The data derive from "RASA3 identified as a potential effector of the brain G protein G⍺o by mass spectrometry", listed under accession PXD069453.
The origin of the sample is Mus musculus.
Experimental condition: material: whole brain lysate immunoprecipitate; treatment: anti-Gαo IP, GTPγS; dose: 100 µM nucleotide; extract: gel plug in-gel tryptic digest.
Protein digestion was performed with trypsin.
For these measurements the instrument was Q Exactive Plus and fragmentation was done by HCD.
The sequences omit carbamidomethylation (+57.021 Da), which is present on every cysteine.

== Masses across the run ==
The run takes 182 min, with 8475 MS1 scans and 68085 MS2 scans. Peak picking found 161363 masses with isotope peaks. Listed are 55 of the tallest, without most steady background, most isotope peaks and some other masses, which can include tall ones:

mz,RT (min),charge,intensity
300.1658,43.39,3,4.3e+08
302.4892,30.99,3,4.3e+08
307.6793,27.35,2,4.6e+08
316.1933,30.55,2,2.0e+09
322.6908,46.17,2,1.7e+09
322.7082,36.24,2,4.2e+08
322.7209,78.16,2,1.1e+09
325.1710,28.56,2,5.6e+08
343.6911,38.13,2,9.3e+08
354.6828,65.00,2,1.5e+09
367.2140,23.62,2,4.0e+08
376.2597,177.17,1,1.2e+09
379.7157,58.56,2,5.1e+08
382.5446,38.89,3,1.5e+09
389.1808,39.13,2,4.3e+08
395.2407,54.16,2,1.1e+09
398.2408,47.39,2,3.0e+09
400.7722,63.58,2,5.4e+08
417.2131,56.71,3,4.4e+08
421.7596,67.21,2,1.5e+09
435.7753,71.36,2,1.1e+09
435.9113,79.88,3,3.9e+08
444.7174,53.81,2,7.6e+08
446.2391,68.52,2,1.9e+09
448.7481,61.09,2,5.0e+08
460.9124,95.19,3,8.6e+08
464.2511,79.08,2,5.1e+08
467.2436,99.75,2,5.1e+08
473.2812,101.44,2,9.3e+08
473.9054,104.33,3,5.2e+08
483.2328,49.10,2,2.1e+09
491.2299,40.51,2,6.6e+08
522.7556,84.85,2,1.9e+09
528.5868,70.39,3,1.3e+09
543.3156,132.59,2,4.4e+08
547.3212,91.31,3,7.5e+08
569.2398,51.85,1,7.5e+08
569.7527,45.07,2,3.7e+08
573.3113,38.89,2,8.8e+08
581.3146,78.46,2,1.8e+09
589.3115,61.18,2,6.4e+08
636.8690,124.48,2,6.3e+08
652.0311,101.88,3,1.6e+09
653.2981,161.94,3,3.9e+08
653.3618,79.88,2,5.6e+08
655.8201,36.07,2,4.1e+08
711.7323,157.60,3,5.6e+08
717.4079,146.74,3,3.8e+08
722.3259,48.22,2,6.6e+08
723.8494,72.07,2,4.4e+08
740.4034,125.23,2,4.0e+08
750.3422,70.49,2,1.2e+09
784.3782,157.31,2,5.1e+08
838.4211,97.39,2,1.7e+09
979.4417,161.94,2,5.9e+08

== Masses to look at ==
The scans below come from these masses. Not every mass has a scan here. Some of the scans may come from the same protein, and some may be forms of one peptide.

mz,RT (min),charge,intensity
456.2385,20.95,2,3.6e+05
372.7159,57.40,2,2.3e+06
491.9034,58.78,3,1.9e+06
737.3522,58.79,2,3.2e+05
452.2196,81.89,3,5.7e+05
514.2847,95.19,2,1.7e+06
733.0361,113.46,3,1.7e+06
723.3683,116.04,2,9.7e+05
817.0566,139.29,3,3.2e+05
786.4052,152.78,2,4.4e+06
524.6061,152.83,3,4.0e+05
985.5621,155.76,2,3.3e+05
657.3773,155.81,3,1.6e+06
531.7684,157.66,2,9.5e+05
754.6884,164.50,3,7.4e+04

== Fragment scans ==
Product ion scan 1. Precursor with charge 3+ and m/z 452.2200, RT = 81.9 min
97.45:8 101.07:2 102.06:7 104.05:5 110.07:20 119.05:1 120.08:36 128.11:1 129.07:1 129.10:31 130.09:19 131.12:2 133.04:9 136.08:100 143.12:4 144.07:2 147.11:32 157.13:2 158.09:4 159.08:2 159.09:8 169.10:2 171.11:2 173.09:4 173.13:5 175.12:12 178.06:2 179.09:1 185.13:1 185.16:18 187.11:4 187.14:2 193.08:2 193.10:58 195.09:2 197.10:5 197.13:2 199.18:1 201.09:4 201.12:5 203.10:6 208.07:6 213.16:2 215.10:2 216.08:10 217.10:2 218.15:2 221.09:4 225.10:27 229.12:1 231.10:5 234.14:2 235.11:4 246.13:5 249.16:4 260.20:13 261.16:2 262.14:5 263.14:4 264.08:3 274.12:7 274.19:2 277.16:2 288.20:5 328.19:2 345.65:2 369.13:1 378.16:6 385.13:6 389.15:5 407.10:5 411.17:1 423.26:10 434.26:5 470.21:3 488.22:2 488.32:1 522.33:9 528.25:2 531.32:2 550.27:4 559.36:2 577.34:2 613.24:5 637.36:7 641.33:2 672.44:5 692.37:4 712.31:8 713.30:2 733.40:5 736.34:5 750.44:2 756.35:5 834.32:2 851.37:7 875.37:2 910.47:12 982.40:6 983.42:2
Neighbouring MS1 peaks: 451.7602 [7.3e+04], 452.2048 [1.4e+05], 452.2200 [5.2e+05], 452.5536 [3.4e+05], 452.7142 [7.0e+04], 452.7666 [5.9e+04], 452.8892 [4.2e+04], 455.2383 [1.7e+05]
Peptide call: GYSHCIDVYIK
Estimated confidence: 0.99
Fragment assignments: 147.11 is y1 | 260.20 is y2 | 423.26 is y3 | 522.33 is y4 | 637.36 is y5 | 750.44 is y6 | 910.47 is y7 | 221.09 is b2 | 129.10 is y1-H2O | 130.09 is y1-NH3 | 193.10 is a2 | 187.11 is int DV-CO | 197.10 is int SH-CO | 201.12 is int ID-CO | 215.10 is int DV | 225.10 is int SH | 229.12 is int ID | 246.13 is int CI-CO | 249.16 is int YI-CO | 263.14 is int VY | 274.12 is int CI | 277.16 is int YI | 328.19 is int IDV | 378.16 is int DVY | 385.13 is int SHC | 389.15 is int CID | 488.22 is int CIDV | 110.07 is immonium H | 133.04 is immonium C(cam) | 136.08 is immonium Y

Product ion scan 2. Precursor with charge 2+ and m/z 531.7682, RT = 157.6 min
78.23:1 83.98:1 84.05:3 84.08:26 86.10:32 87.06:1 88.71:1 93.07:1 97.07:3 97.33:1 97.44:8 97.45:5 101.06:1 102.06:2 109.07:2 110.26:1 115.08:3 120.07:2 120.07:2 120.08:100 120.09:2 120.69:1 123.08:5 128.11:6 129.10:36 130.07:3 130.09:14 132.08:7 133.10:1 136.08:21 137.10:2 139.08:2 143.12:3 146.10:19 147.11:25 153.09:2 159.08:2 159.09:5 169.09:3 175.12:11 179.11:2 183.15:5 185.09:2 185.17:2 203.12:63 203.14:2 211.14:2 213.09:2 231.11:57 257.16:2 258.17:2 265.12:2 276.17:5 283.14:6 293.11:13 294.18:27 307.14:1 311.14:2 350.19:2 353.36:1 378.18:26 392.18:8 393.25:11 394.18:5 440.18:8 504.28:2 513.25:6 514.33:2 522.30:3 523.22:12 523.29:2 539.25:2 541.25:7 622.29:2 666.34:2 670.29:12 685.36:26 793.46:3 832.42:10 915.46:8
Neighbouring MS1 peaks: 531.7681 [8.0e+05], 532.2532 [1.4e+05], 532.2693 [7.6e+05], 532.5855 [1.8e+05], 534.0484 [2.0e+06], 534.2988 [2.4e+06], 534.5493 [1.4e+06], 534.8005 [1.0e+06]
Peptide call: [Delta:H(2)C(2)]-FGFYEVFK
Estimated confidence: 0.60
Close rivals: anything else 0.40
Fragment assignments: 147.11 is y1 | 294.18 is y2 | 393.25 is y3 | 522.30 is y4 | 685.36 is y5 | 832.42 is y6 | 231.11 is b2 | 378.18 is b3 | 541.25 is b4 | 670.29 is b5 | 129.10 is y1-H2O | 130.09 is y1-NH3 | 276.17 is y2-H2O | 504.28 is y4-H2O | 146.10 is a1 | 203.12 is a2 | 350.19 is a3 | 513.25 is a4 | 265.12 is int YE-CO | 283.14 is int FY-CO | 293.11 is int YE | 311.14 is int FY | 392.18 is int YEV | 440.18 is int FYE | 539.25 is int FYEV | 84.05 is immonium E-H2O | 84.08 is immonium K-NH3 | 102.06 is immonium E | 120.08 is immonium F | 136.08 is immonium Y

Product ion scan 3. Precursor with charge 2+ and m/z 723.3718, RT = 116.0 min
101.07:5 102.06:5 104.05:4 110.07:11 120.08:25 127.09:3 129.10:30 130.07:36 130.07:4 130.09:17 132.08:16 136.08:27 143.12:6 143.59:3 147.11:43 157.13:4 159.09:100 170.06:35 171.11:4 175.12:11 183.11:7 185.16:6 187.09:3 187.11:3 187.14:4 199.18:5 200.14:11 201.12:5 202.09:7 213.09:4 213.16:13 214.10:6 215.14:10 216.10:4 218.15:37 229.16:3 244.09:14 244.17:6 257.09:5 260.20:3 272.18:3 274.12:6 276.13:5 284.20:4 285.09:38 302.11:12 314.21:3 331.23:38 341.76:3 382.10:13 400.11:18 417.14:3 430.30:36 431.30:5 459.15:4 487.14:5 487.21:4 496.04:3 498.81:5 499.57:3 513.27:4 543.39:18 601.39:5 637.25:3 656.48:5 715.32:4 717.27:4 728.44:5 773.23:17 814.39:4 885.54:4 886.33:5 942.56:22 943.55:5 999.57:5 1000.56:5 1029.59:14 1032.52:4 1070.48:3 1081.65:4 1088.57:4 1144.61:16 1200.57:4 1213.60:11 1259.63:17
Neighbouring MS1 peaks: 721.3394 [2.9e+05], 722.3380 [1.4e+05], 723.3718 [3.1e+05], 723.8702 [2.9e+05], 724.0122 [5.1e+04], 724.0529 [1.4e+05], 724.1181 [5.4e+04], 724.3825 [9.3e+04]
Peptide call: WDDSGNDIIVLAK
Estimated confidence: 0.90
Fragment assignments: 147.11 is y1 | 218.15 is y2 | 331.23 is y3 | 430.30 is y4 | 543.39 is y5 | 656.48 is y6 | 885.54 is y8 | 942.56 is y9 | 1029.59 is y10 | 1144.61 is y11 | 302.11 is b2 | 417.14 is b3 | 129.10 is y1-H2O | 130.09 is y1-NH3 | 200.14 is y2-H2O | 201.12 is y2-NH3 | 314.21 is y3-NH3 | 773.23 is b7-NH3 | 886.33 is b8-NH3 | 274.12 is a2 | 185.16 is int IV-CO | 213.16 is int IV | 284.20 is int VLA | 159.09 is immonium W

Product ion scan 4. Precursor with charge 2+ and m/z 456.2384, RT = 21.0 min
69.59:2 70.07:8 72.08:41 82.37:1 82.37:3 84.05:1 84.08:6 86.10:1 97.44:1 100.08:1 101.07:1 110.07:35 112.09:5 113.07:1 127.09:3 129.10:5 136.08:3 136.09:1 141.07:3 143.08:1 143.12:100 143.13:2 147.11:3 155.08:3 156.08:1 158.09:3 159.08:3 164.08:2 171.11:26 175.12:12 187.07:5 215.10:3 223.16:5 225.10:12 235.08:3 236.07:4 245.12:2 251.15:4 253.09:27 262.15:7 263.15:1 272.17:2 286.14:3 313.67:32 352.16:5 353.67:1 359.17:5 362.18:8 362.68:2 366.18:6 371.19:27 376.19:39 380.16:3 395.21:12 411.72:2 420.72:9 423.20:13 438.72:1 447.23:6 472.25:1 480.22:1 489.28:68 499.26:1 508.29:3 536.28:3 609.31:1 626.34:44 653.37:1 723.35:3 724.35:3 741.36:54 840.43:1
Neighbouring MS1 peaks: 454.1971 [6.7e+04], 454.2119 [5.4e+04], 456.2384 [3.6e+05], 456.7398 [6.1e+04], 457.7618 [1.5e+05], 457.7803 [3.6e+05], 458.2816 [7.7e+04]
Peptide call: AVDHINSR
Estimated confidence: 0.99
Fragment assignments: 175.12 is y1 | 262.15 is y2 | 376.19 is y3 | 489.28 is y4 | 626.34 is y5 | 313.67 is y5++ | 741.36 is y6 | 371.19 is y6++ | 840.43 is y7 | 420.72 is y7++ | 171.11 is b2 | 286.14 is b3 | 423.20 is b4 | 536.28 is b5 | 158.09 is y1-NH3 | 245.12 is y2-NH3 | 359.17 is y3-NH3 | 472.25 is y4-NH3 | 609.31 is y5-NH3 | 723.35 is y6-H2O | 362.18 is y6-H2O++ | 362.68 is y6-NH3++ | 411.72 is y7-H2O++ | 143.12 is a2 | 395.21 is a4 | 508.29 is a5 | 447.23 is parent-H2O++ | 215.10 is int VD | 223.16 is int HI-CO | 225.10 is int DH-CO | 251.15 is int HI | 253.09 is int DH | 352.16 is int VDH | 366.18 is int DHI | 480.22 is int DHIN | 72.08 is immonium V | 86.10 is immonium L/I | 110.07 is immonium H | 112.09 is immonium R-NH3

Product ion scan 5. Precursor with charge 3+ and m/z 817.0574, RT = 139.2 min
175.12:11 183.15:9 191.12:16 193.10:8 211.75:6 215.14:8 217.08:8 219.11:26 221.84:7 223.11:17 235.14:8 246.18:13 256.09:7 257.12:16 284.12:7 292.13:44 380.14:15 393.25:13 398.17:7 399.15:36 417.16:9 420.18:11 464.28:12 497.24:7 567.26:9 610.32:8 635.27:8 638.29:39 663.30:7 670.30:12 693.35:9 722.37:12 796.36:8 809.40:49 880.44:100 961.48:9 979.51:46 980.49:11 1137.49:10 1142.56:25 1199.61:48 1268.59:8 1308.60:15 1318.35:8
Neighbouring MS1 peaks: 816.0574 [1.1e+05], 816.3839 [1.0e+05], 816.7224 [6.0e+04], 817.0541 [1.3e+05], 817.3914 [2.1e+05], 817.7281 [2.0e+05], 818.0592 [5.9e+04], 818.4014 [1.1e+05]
Peptide call: AFYQQPDADTIGYVASEEAFVK
Estimated confidence: 0.99
Fragment assignments: 246.18 is y2 | 393.25 is y3 | 464.28 is y4 | 722.37 is y6 | 809.40 is y7 | 880.44 is y8 | 979.51 is y9 | 219.11 is b2 | 638.29 is b5 | 1137.49 is b10 | 191.12 is a2 | 215.14 is int TI | 217.08 is int DT | 257.12 is int QQ | 292.13 is int YQ | 399.15 is int PDAD | 417.16 is int ASEE | 567.26 is int FYQQ

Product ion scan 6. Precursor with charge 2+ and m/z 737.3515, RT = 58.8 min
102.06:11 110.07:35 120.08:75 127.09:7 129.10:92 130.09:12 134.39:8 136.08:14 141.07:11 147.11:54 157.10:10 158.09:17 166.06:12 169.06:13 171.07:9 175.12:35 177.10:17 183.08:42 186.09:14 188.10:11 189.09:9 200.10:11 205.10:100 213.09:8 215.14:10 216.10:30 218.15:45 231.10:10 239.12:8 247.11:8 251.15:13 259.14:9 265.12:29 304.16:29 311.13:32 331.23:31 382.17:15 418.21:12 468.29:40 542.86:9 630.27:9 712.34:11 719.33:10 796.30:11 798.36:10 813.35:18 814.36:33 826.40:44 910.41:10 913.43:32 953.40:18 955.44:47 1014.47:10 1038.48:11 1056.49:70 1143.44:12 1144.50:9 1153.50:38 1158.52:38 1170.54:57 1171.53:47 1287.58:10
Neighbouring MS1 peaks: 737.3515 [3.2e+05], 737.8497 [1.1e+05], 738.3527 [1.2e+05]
Peptide call: FGVNTENEDHLAK
Estimated confidence: 0.99
Fragment assignments: 147.11 is y1 | 218.15 is y2 | 331.23 is y3 | 468.29 is y4 | 826.40 is y7 | 955.44 is y8 | 1056.49 is y9 | 1170.54 is y10 | 205.10 is b2 | 304.16 is b3 | 418.21 is b4 | 129.10 is y1-H2O | 130.09 is y1-NH3 | 1038.48 is y9-H2O | 1153.50 is y10-NH3 | 177.10 is a2 | 157.10 is int GV | 188.10 is int NT-CO | 213.09 is int TE-H2O | 216.10 is int NT | 231.10 is int TE | 251.15 is int HL | 102.06 is immonium E | 110.07 is immonium H | 120.08 is immonium F

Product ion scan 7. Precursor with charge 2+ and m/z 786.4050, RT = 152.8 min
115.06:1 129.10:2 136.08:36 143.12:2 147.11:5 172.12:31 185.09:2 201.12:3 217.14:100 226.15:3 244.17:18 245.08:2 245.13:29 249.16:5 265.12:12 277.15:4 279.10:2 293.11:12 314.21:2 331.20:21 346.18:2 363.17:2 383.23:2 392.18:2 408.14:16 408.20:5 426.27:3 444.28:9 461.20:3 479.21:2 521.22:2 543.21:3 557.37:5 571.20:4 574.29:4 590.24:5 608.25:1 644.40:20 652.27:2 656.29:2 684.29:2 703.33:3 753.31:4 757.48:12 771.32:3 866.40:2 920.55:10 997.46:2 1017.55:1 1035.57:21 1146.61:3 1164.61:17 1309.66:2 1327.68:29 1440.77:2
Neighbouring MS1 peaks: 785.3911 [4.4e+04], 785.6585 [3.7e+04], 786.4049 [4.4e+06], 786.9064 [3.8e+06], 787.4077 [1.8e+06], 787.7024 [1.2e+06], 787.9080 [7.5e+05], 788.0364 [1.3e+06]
Peptide call: MIYEDYISILSPK
Estimated confidence: 0.99
Fragment assignments: 147.11 is y1 | 244.17 is y2 | 331.20 is y3 | 444.28 is y4 | 557.37 is y5 | 644.40 is y6 | 757.48 is y7 | 920.55 is y8 | 1035.57 is y9 | 1164.61 is y10 | 1327.68 is y11 | 245.13 is b2 | 408.20 is b3 | 652.27 is b5 | 129.10 is y1-H2O | 226.15 is y2-H2O | 426.27 is y4-H2O | 1146.61 is y10-H2O | 1309.66 is y11-H2O | 217.14 is a2 | 185.09 is int SP | 201.12 is int IS | 245.08 is int ED | 249.16 is int IY-CO | 265.12 is int YE-CO | 277.15 is int IY | 279.10 is int DY | 293.11 is int YE | 314.21 is int ISI | 392.18 is int DYI | 408.14 is int YED | 479.21 is int DYIS | 521.22 is int IYED | 571.20 is int YEDY | 136.08 is immonium Y

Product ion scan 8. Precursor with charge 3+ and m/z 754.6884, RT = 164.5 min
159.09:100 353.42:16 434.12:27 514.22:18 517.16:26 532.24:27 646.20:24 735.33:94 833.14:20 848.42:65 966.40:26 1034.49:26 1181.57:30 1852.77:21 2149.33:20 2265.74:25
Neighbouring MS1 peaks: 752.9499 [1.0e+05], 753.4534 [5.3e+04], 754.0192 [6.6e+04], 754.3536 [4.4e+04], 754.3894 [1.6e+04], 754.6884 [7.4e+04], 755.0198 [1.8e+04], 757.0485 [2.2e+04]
Peptide call: TEYSEENLLFWLACEDLK with an M+2 precursor
Estimated confidence: 0.90
Fragment assignments: 735.33 is y6 | 848.42 is y7 | 1034.49 is y8 | 1181.57 is y9 | 966.40 is b8 | 159.09 is immonium W

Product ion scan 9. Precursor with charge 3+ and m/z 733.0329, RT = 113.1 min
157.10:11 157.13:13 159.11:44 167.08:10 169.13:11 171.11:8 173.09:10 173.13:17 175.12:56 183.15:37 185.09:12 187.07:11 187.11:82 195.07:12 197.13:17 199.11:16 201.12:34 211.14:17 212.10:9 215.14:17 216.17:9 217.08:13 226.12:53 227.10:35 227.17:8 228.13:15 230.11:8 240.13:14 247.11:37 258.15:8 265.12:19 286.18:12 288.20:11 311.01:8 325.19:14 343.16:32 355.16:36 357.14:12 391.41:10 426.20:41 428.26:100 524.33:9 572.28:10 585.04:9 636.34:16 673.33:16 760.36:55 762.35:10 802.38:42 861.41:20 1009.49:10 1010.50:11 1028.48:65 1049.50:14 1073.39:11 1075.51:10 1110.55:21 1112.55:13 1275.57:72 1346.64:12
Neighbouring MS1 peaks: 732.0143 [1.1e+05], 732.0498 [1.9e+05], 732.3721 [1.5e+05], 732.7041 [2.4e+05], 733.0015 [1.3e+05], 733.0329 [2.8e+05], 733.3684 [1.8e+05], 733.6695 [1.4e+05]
Peptide call: SVVPLPQEAPESTTSTYSFR with an M+1 precursor
Estimated confidence: 0.99
Fragment assignments: 175.12 is y1 | 572.28 is y4 | 673.33 is y5 | 760.36 is y6 | 861.41 is y7 | 1049.50 is y9 | 1275.57 is y11 | 1346.64 is y12 | 187.11 is b2 | 286.18 is b3 | 159.11 is a2 | 355.16 is int PQE | 426.20 is int PQEA | 636.34 is int PLPQEA

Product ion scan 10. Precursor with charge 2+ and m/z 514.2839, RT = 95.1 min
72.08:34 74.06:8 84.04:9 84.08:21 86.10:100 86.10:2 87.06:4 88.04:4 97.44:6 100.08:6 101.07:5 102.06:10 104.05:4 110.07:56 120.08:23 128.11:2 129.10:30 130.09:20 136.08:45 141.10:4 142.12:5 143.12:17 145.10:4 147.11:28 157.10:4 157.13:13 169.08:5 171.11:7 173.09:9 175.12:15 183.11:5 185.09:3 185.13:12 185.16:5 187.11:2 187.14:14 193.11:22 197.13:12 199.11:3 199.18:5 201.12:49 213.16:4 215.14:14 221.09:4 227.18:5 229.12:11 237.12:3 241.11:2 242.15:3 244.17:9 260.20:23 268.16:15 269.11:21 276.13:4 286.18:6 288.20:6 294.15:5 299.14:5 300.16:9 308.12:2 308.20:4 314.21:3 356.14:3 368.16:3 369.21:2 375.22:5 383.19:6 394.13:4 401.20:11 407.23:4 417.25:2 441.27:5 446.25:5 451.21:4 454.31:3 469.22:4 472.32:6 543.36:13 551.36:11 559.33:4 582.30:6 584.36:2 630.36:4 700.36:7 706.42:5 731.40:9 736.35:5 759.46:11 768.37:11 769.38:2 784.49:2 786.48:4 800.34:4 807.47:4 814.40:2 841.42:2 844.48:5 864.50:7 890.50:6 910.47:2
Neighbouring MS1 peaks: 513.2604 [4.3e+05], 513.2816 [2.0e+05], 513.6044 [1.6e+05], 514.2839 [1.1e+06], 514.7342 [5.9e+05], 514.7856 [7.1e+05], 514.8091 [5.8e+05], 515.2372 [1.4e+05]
Peptide call: HMSLLADLK
Estimated confidence: 0.99
Fragment assignments: 147.11 is y1 | 260.20 is y2 | 375.22 is y3 | 759.46 is y7 | 890.50 is y8 | 269.11 is b2 | 356.14 is b3 | 469.22 is b4 | 582.30 is b5 | 768.37 is b7 | 129.10 is y1-H2O | 130.09 is y1-NH3 | 451.21 is b4-H2O | 241.11 is a2 | 300.16 is int LAD | 314.21 is int SLL | 84.08 is immonium K-NH3 | 86.10 is immonium L/I | 88.04 is immonium D | 104.05 is immonium M | 110.07 is immonium H

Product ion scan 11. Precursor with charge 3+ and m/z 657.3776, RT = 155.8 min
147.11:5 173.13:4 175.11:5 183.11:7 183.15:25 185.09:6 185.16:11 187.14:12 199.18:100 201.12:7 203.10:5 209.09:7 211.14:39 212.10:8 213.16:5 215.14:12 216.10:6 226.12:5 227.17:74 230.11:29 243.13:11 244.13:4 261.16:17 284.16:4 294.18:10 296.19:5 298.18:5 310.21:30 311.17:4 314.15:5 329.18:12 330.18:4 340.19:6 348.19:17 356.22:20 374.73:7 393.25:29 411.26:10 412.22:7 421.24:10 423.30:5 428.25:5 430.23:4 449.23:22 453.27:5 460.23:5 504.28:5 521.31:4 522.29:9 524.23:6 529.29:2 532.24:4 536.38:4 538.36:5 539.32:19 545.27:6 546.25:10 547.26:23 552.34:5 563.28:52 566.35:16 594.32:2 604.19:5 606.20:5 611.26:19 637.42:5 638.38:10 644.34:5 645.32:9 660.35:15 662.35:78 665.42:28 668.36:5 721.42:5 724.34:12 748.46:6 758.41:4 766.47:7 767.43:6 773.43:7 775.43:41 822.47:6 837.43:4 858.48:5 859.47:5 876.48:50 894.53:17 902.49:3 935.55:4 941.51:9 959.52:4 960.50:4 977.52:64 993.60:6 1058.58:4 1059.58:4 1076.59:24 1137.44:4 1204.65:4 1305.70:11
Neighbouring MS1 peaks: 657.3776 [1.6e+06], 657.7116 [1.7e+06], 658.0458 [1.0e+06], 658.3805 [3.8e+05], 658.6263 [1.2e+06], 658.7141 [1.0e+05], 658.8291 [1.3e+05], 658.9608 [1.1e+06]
Peptide call: LLEPLVTQVTTLVNTSNK
Estimated confidence: 0.99
Fragment assignments: 147.11 is y1 | 261.16 is y2 | 348.19 is y3 | 449.23 is y4 | 563.28 is y5 | 662.35 is y6 | 775.43 is y7 | 876.48 is y8 | 977.52 is y9 | 1076.59 is y10 | 1204.65 is y11 | 1305.70 is y12 | 227.17 is b2 | 356.22 is b3 | 453.27 is b4 | 566.35 is b5 | 665.42 is b6 | 766.47 is b7 | 894.53 is b8 | 993.60 is b9 | 244.13 is y2-NH3 | 330.18 is y3-H2O | 545.27 is y5-H2O | 546.25 is y5-NH3 | 645.32 is y6-NH3 | 758.41 is y7-NH3 | 430.23 is y8-NH3++ | 959.52 is y9-H2O | 960.50 is y9-NH3 | 1058.58 is y10-H2O | 748.46 is b7-H2O | 199.18 is a2 | 538.36 is a5 | 637.42 is a6 | 173.13 is int VT-CO | 175.11 is int TT-CO | 183.11 is int VT-H2O | 183.15 is int PL-CO | 185.09 is int TT-H2O | 185.16 is int LV-CO | 187.14 is int TL-CO | 201.12 is int VT | 203.10 is int TT | 211.14 is int PL | 212.10 is int TQ-H2O | 213.16 is int LV | 215.14 is int TL | 216.10 is int NT | 230.11 is int TQ | 243.13 is int LE | 310.21 is int PLV | 311.17 is int VTQ-H2O | 329.18 is int VTQ | 340.19 is int LEP | 411.26 is int PLVT | 428.25 is int VTQV | 539.32 is int PLVTQ | 1059.58 is y10-H2O iso1

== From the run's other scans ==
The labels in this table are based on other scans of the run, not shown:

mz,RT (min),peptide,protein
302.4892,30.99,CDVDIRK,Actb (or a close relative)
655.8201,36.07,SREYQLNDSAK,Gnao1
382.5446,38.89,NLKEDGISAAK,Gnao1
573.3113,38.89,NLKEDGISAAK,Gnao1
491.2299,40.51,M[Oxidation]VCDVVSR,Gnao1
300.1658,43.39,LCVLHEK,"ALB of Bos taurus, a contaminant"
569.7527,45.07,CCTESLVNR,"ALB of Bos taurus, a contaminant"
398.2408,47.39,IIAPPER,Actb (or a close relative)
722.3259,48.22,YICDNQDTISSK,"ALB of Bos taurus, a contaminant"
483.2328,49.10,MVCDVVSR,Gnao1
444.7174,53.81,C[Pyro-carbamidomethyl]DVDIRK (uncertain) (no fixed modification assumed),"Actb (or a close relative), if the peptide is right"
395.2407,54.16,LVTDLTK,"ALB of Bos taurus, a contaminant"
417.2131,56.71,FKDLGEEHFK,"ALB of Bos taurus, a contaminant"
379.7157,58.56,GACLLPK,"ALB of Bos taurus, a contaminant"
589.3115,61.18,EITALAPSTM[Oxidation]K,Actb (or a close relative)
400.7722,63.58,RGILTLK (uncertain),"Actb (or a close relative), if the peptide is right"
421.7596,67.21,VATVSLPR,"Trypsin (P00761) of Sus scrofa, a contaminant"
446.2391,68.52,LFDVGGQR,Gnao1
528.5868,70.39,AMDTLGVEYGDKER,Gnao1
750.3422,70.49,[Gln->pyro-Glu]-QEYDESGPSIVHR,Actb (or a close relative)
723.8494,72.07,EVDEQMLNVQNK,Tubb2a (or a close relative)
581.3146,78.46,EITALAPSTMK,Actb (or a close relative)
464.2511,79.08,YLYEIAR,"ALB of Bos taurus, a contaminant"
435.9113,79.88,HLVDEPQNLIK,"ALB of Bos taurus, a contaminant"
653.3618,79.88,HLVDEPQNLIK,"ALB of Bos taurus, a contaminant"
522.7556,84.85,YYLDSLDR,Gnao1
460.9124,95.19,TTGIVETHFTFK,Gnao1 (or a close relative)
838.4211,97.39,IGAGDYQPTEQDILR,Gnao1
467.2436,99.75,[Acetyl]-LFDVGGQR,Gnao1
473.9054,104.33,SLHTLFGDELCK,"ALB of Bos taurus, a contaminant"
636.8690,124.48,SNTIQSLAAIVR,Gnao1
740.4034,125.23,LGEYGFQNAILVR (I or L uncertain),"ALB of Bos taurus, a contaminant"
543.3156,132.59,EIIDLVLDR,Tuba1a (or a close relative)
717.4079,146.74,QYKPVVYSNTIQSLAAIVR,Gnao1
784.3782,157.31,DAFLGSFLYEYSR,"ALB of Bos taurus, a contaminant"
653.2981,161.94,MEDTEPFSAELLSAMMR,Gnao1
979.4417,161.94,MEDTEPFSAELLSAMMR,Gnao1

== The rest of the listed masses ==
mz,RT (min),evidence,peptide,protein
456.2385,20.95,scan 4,AVDHINSR,Eno2
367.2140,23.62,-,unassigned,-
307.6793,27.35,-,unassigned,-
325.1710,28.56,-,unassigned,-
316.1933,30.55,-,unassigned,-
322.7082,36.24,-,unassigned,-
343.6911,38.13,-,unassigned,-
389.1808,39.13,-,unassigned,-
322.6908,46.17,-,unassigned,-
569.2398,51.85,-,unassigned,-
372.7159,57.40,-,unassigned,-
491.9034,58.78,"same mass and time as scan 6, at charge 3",FGVNTENEDHLAK,Pde4b
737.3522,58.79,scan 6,FGVNTENEDHLAK,Pde4b
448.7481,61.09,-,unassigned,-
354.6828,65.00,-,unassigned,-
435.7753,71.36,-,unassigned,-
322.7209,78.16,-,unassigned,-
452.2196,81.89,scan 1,GYSHCIDVYIK,Exoc5
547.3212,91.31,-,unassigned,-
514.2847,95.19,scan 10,HMSLLADLK,Pde4b
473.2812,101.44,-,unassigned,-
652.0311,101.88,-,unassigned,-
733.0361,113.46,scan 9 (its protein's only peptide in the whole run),SVVPLPQEAPESTTSTYSFR with an M+1 precursor,Ntsr2 (rests on one peptide)
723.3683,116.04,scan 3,WDDSGNDIIVLAK,Ctnna2 (or a close relative)
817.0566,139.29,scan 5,AFYQQPDADTIGYVASEEAFVK,Cltb
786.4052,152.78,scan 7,MIYEDYISILSPK,Rgs17
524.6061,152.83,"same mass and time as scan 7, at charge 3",MIYEDYISILSPK,Rgs17
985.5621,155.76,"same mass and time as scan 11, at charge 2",LLEPLVTQVTTLVNTSNK,Ctnna2
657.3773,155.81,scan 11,LLEPLVTQVTTLVNTSNK,Ctnna2
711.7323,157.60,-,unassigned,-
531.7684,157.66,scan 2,[Delta:H(2)C(2)]-FGFYEVFK (uncertain),"Slc25a3, if the peptide is right"
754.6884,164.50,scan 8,TEYSEENLLFWLACEDLK with an M+2 precursor,Rgs17
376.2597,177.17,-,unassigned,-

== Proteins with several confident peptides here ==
- Scans 3 and 11: 2 peptides of Catenin alpha-2 (Ctnna2, Q61301). These scans cover residues 27-44 and 704-716 of its 953 residues. 1 of the peptides could also come from a close relative.
- Scans 6 and 10: 2 peptides of Phosphodiesterase (Pde4b, B1AWC9). These scans cover residues 328-340 and 522-530 of its 736 residues.
- Scans 7 and 8: 2 peptides of Regulator of G-protein signaling 17 (Rgs17, Q9QZB0). These scans cover residues 104-121 and 135-147 of its 210 residues.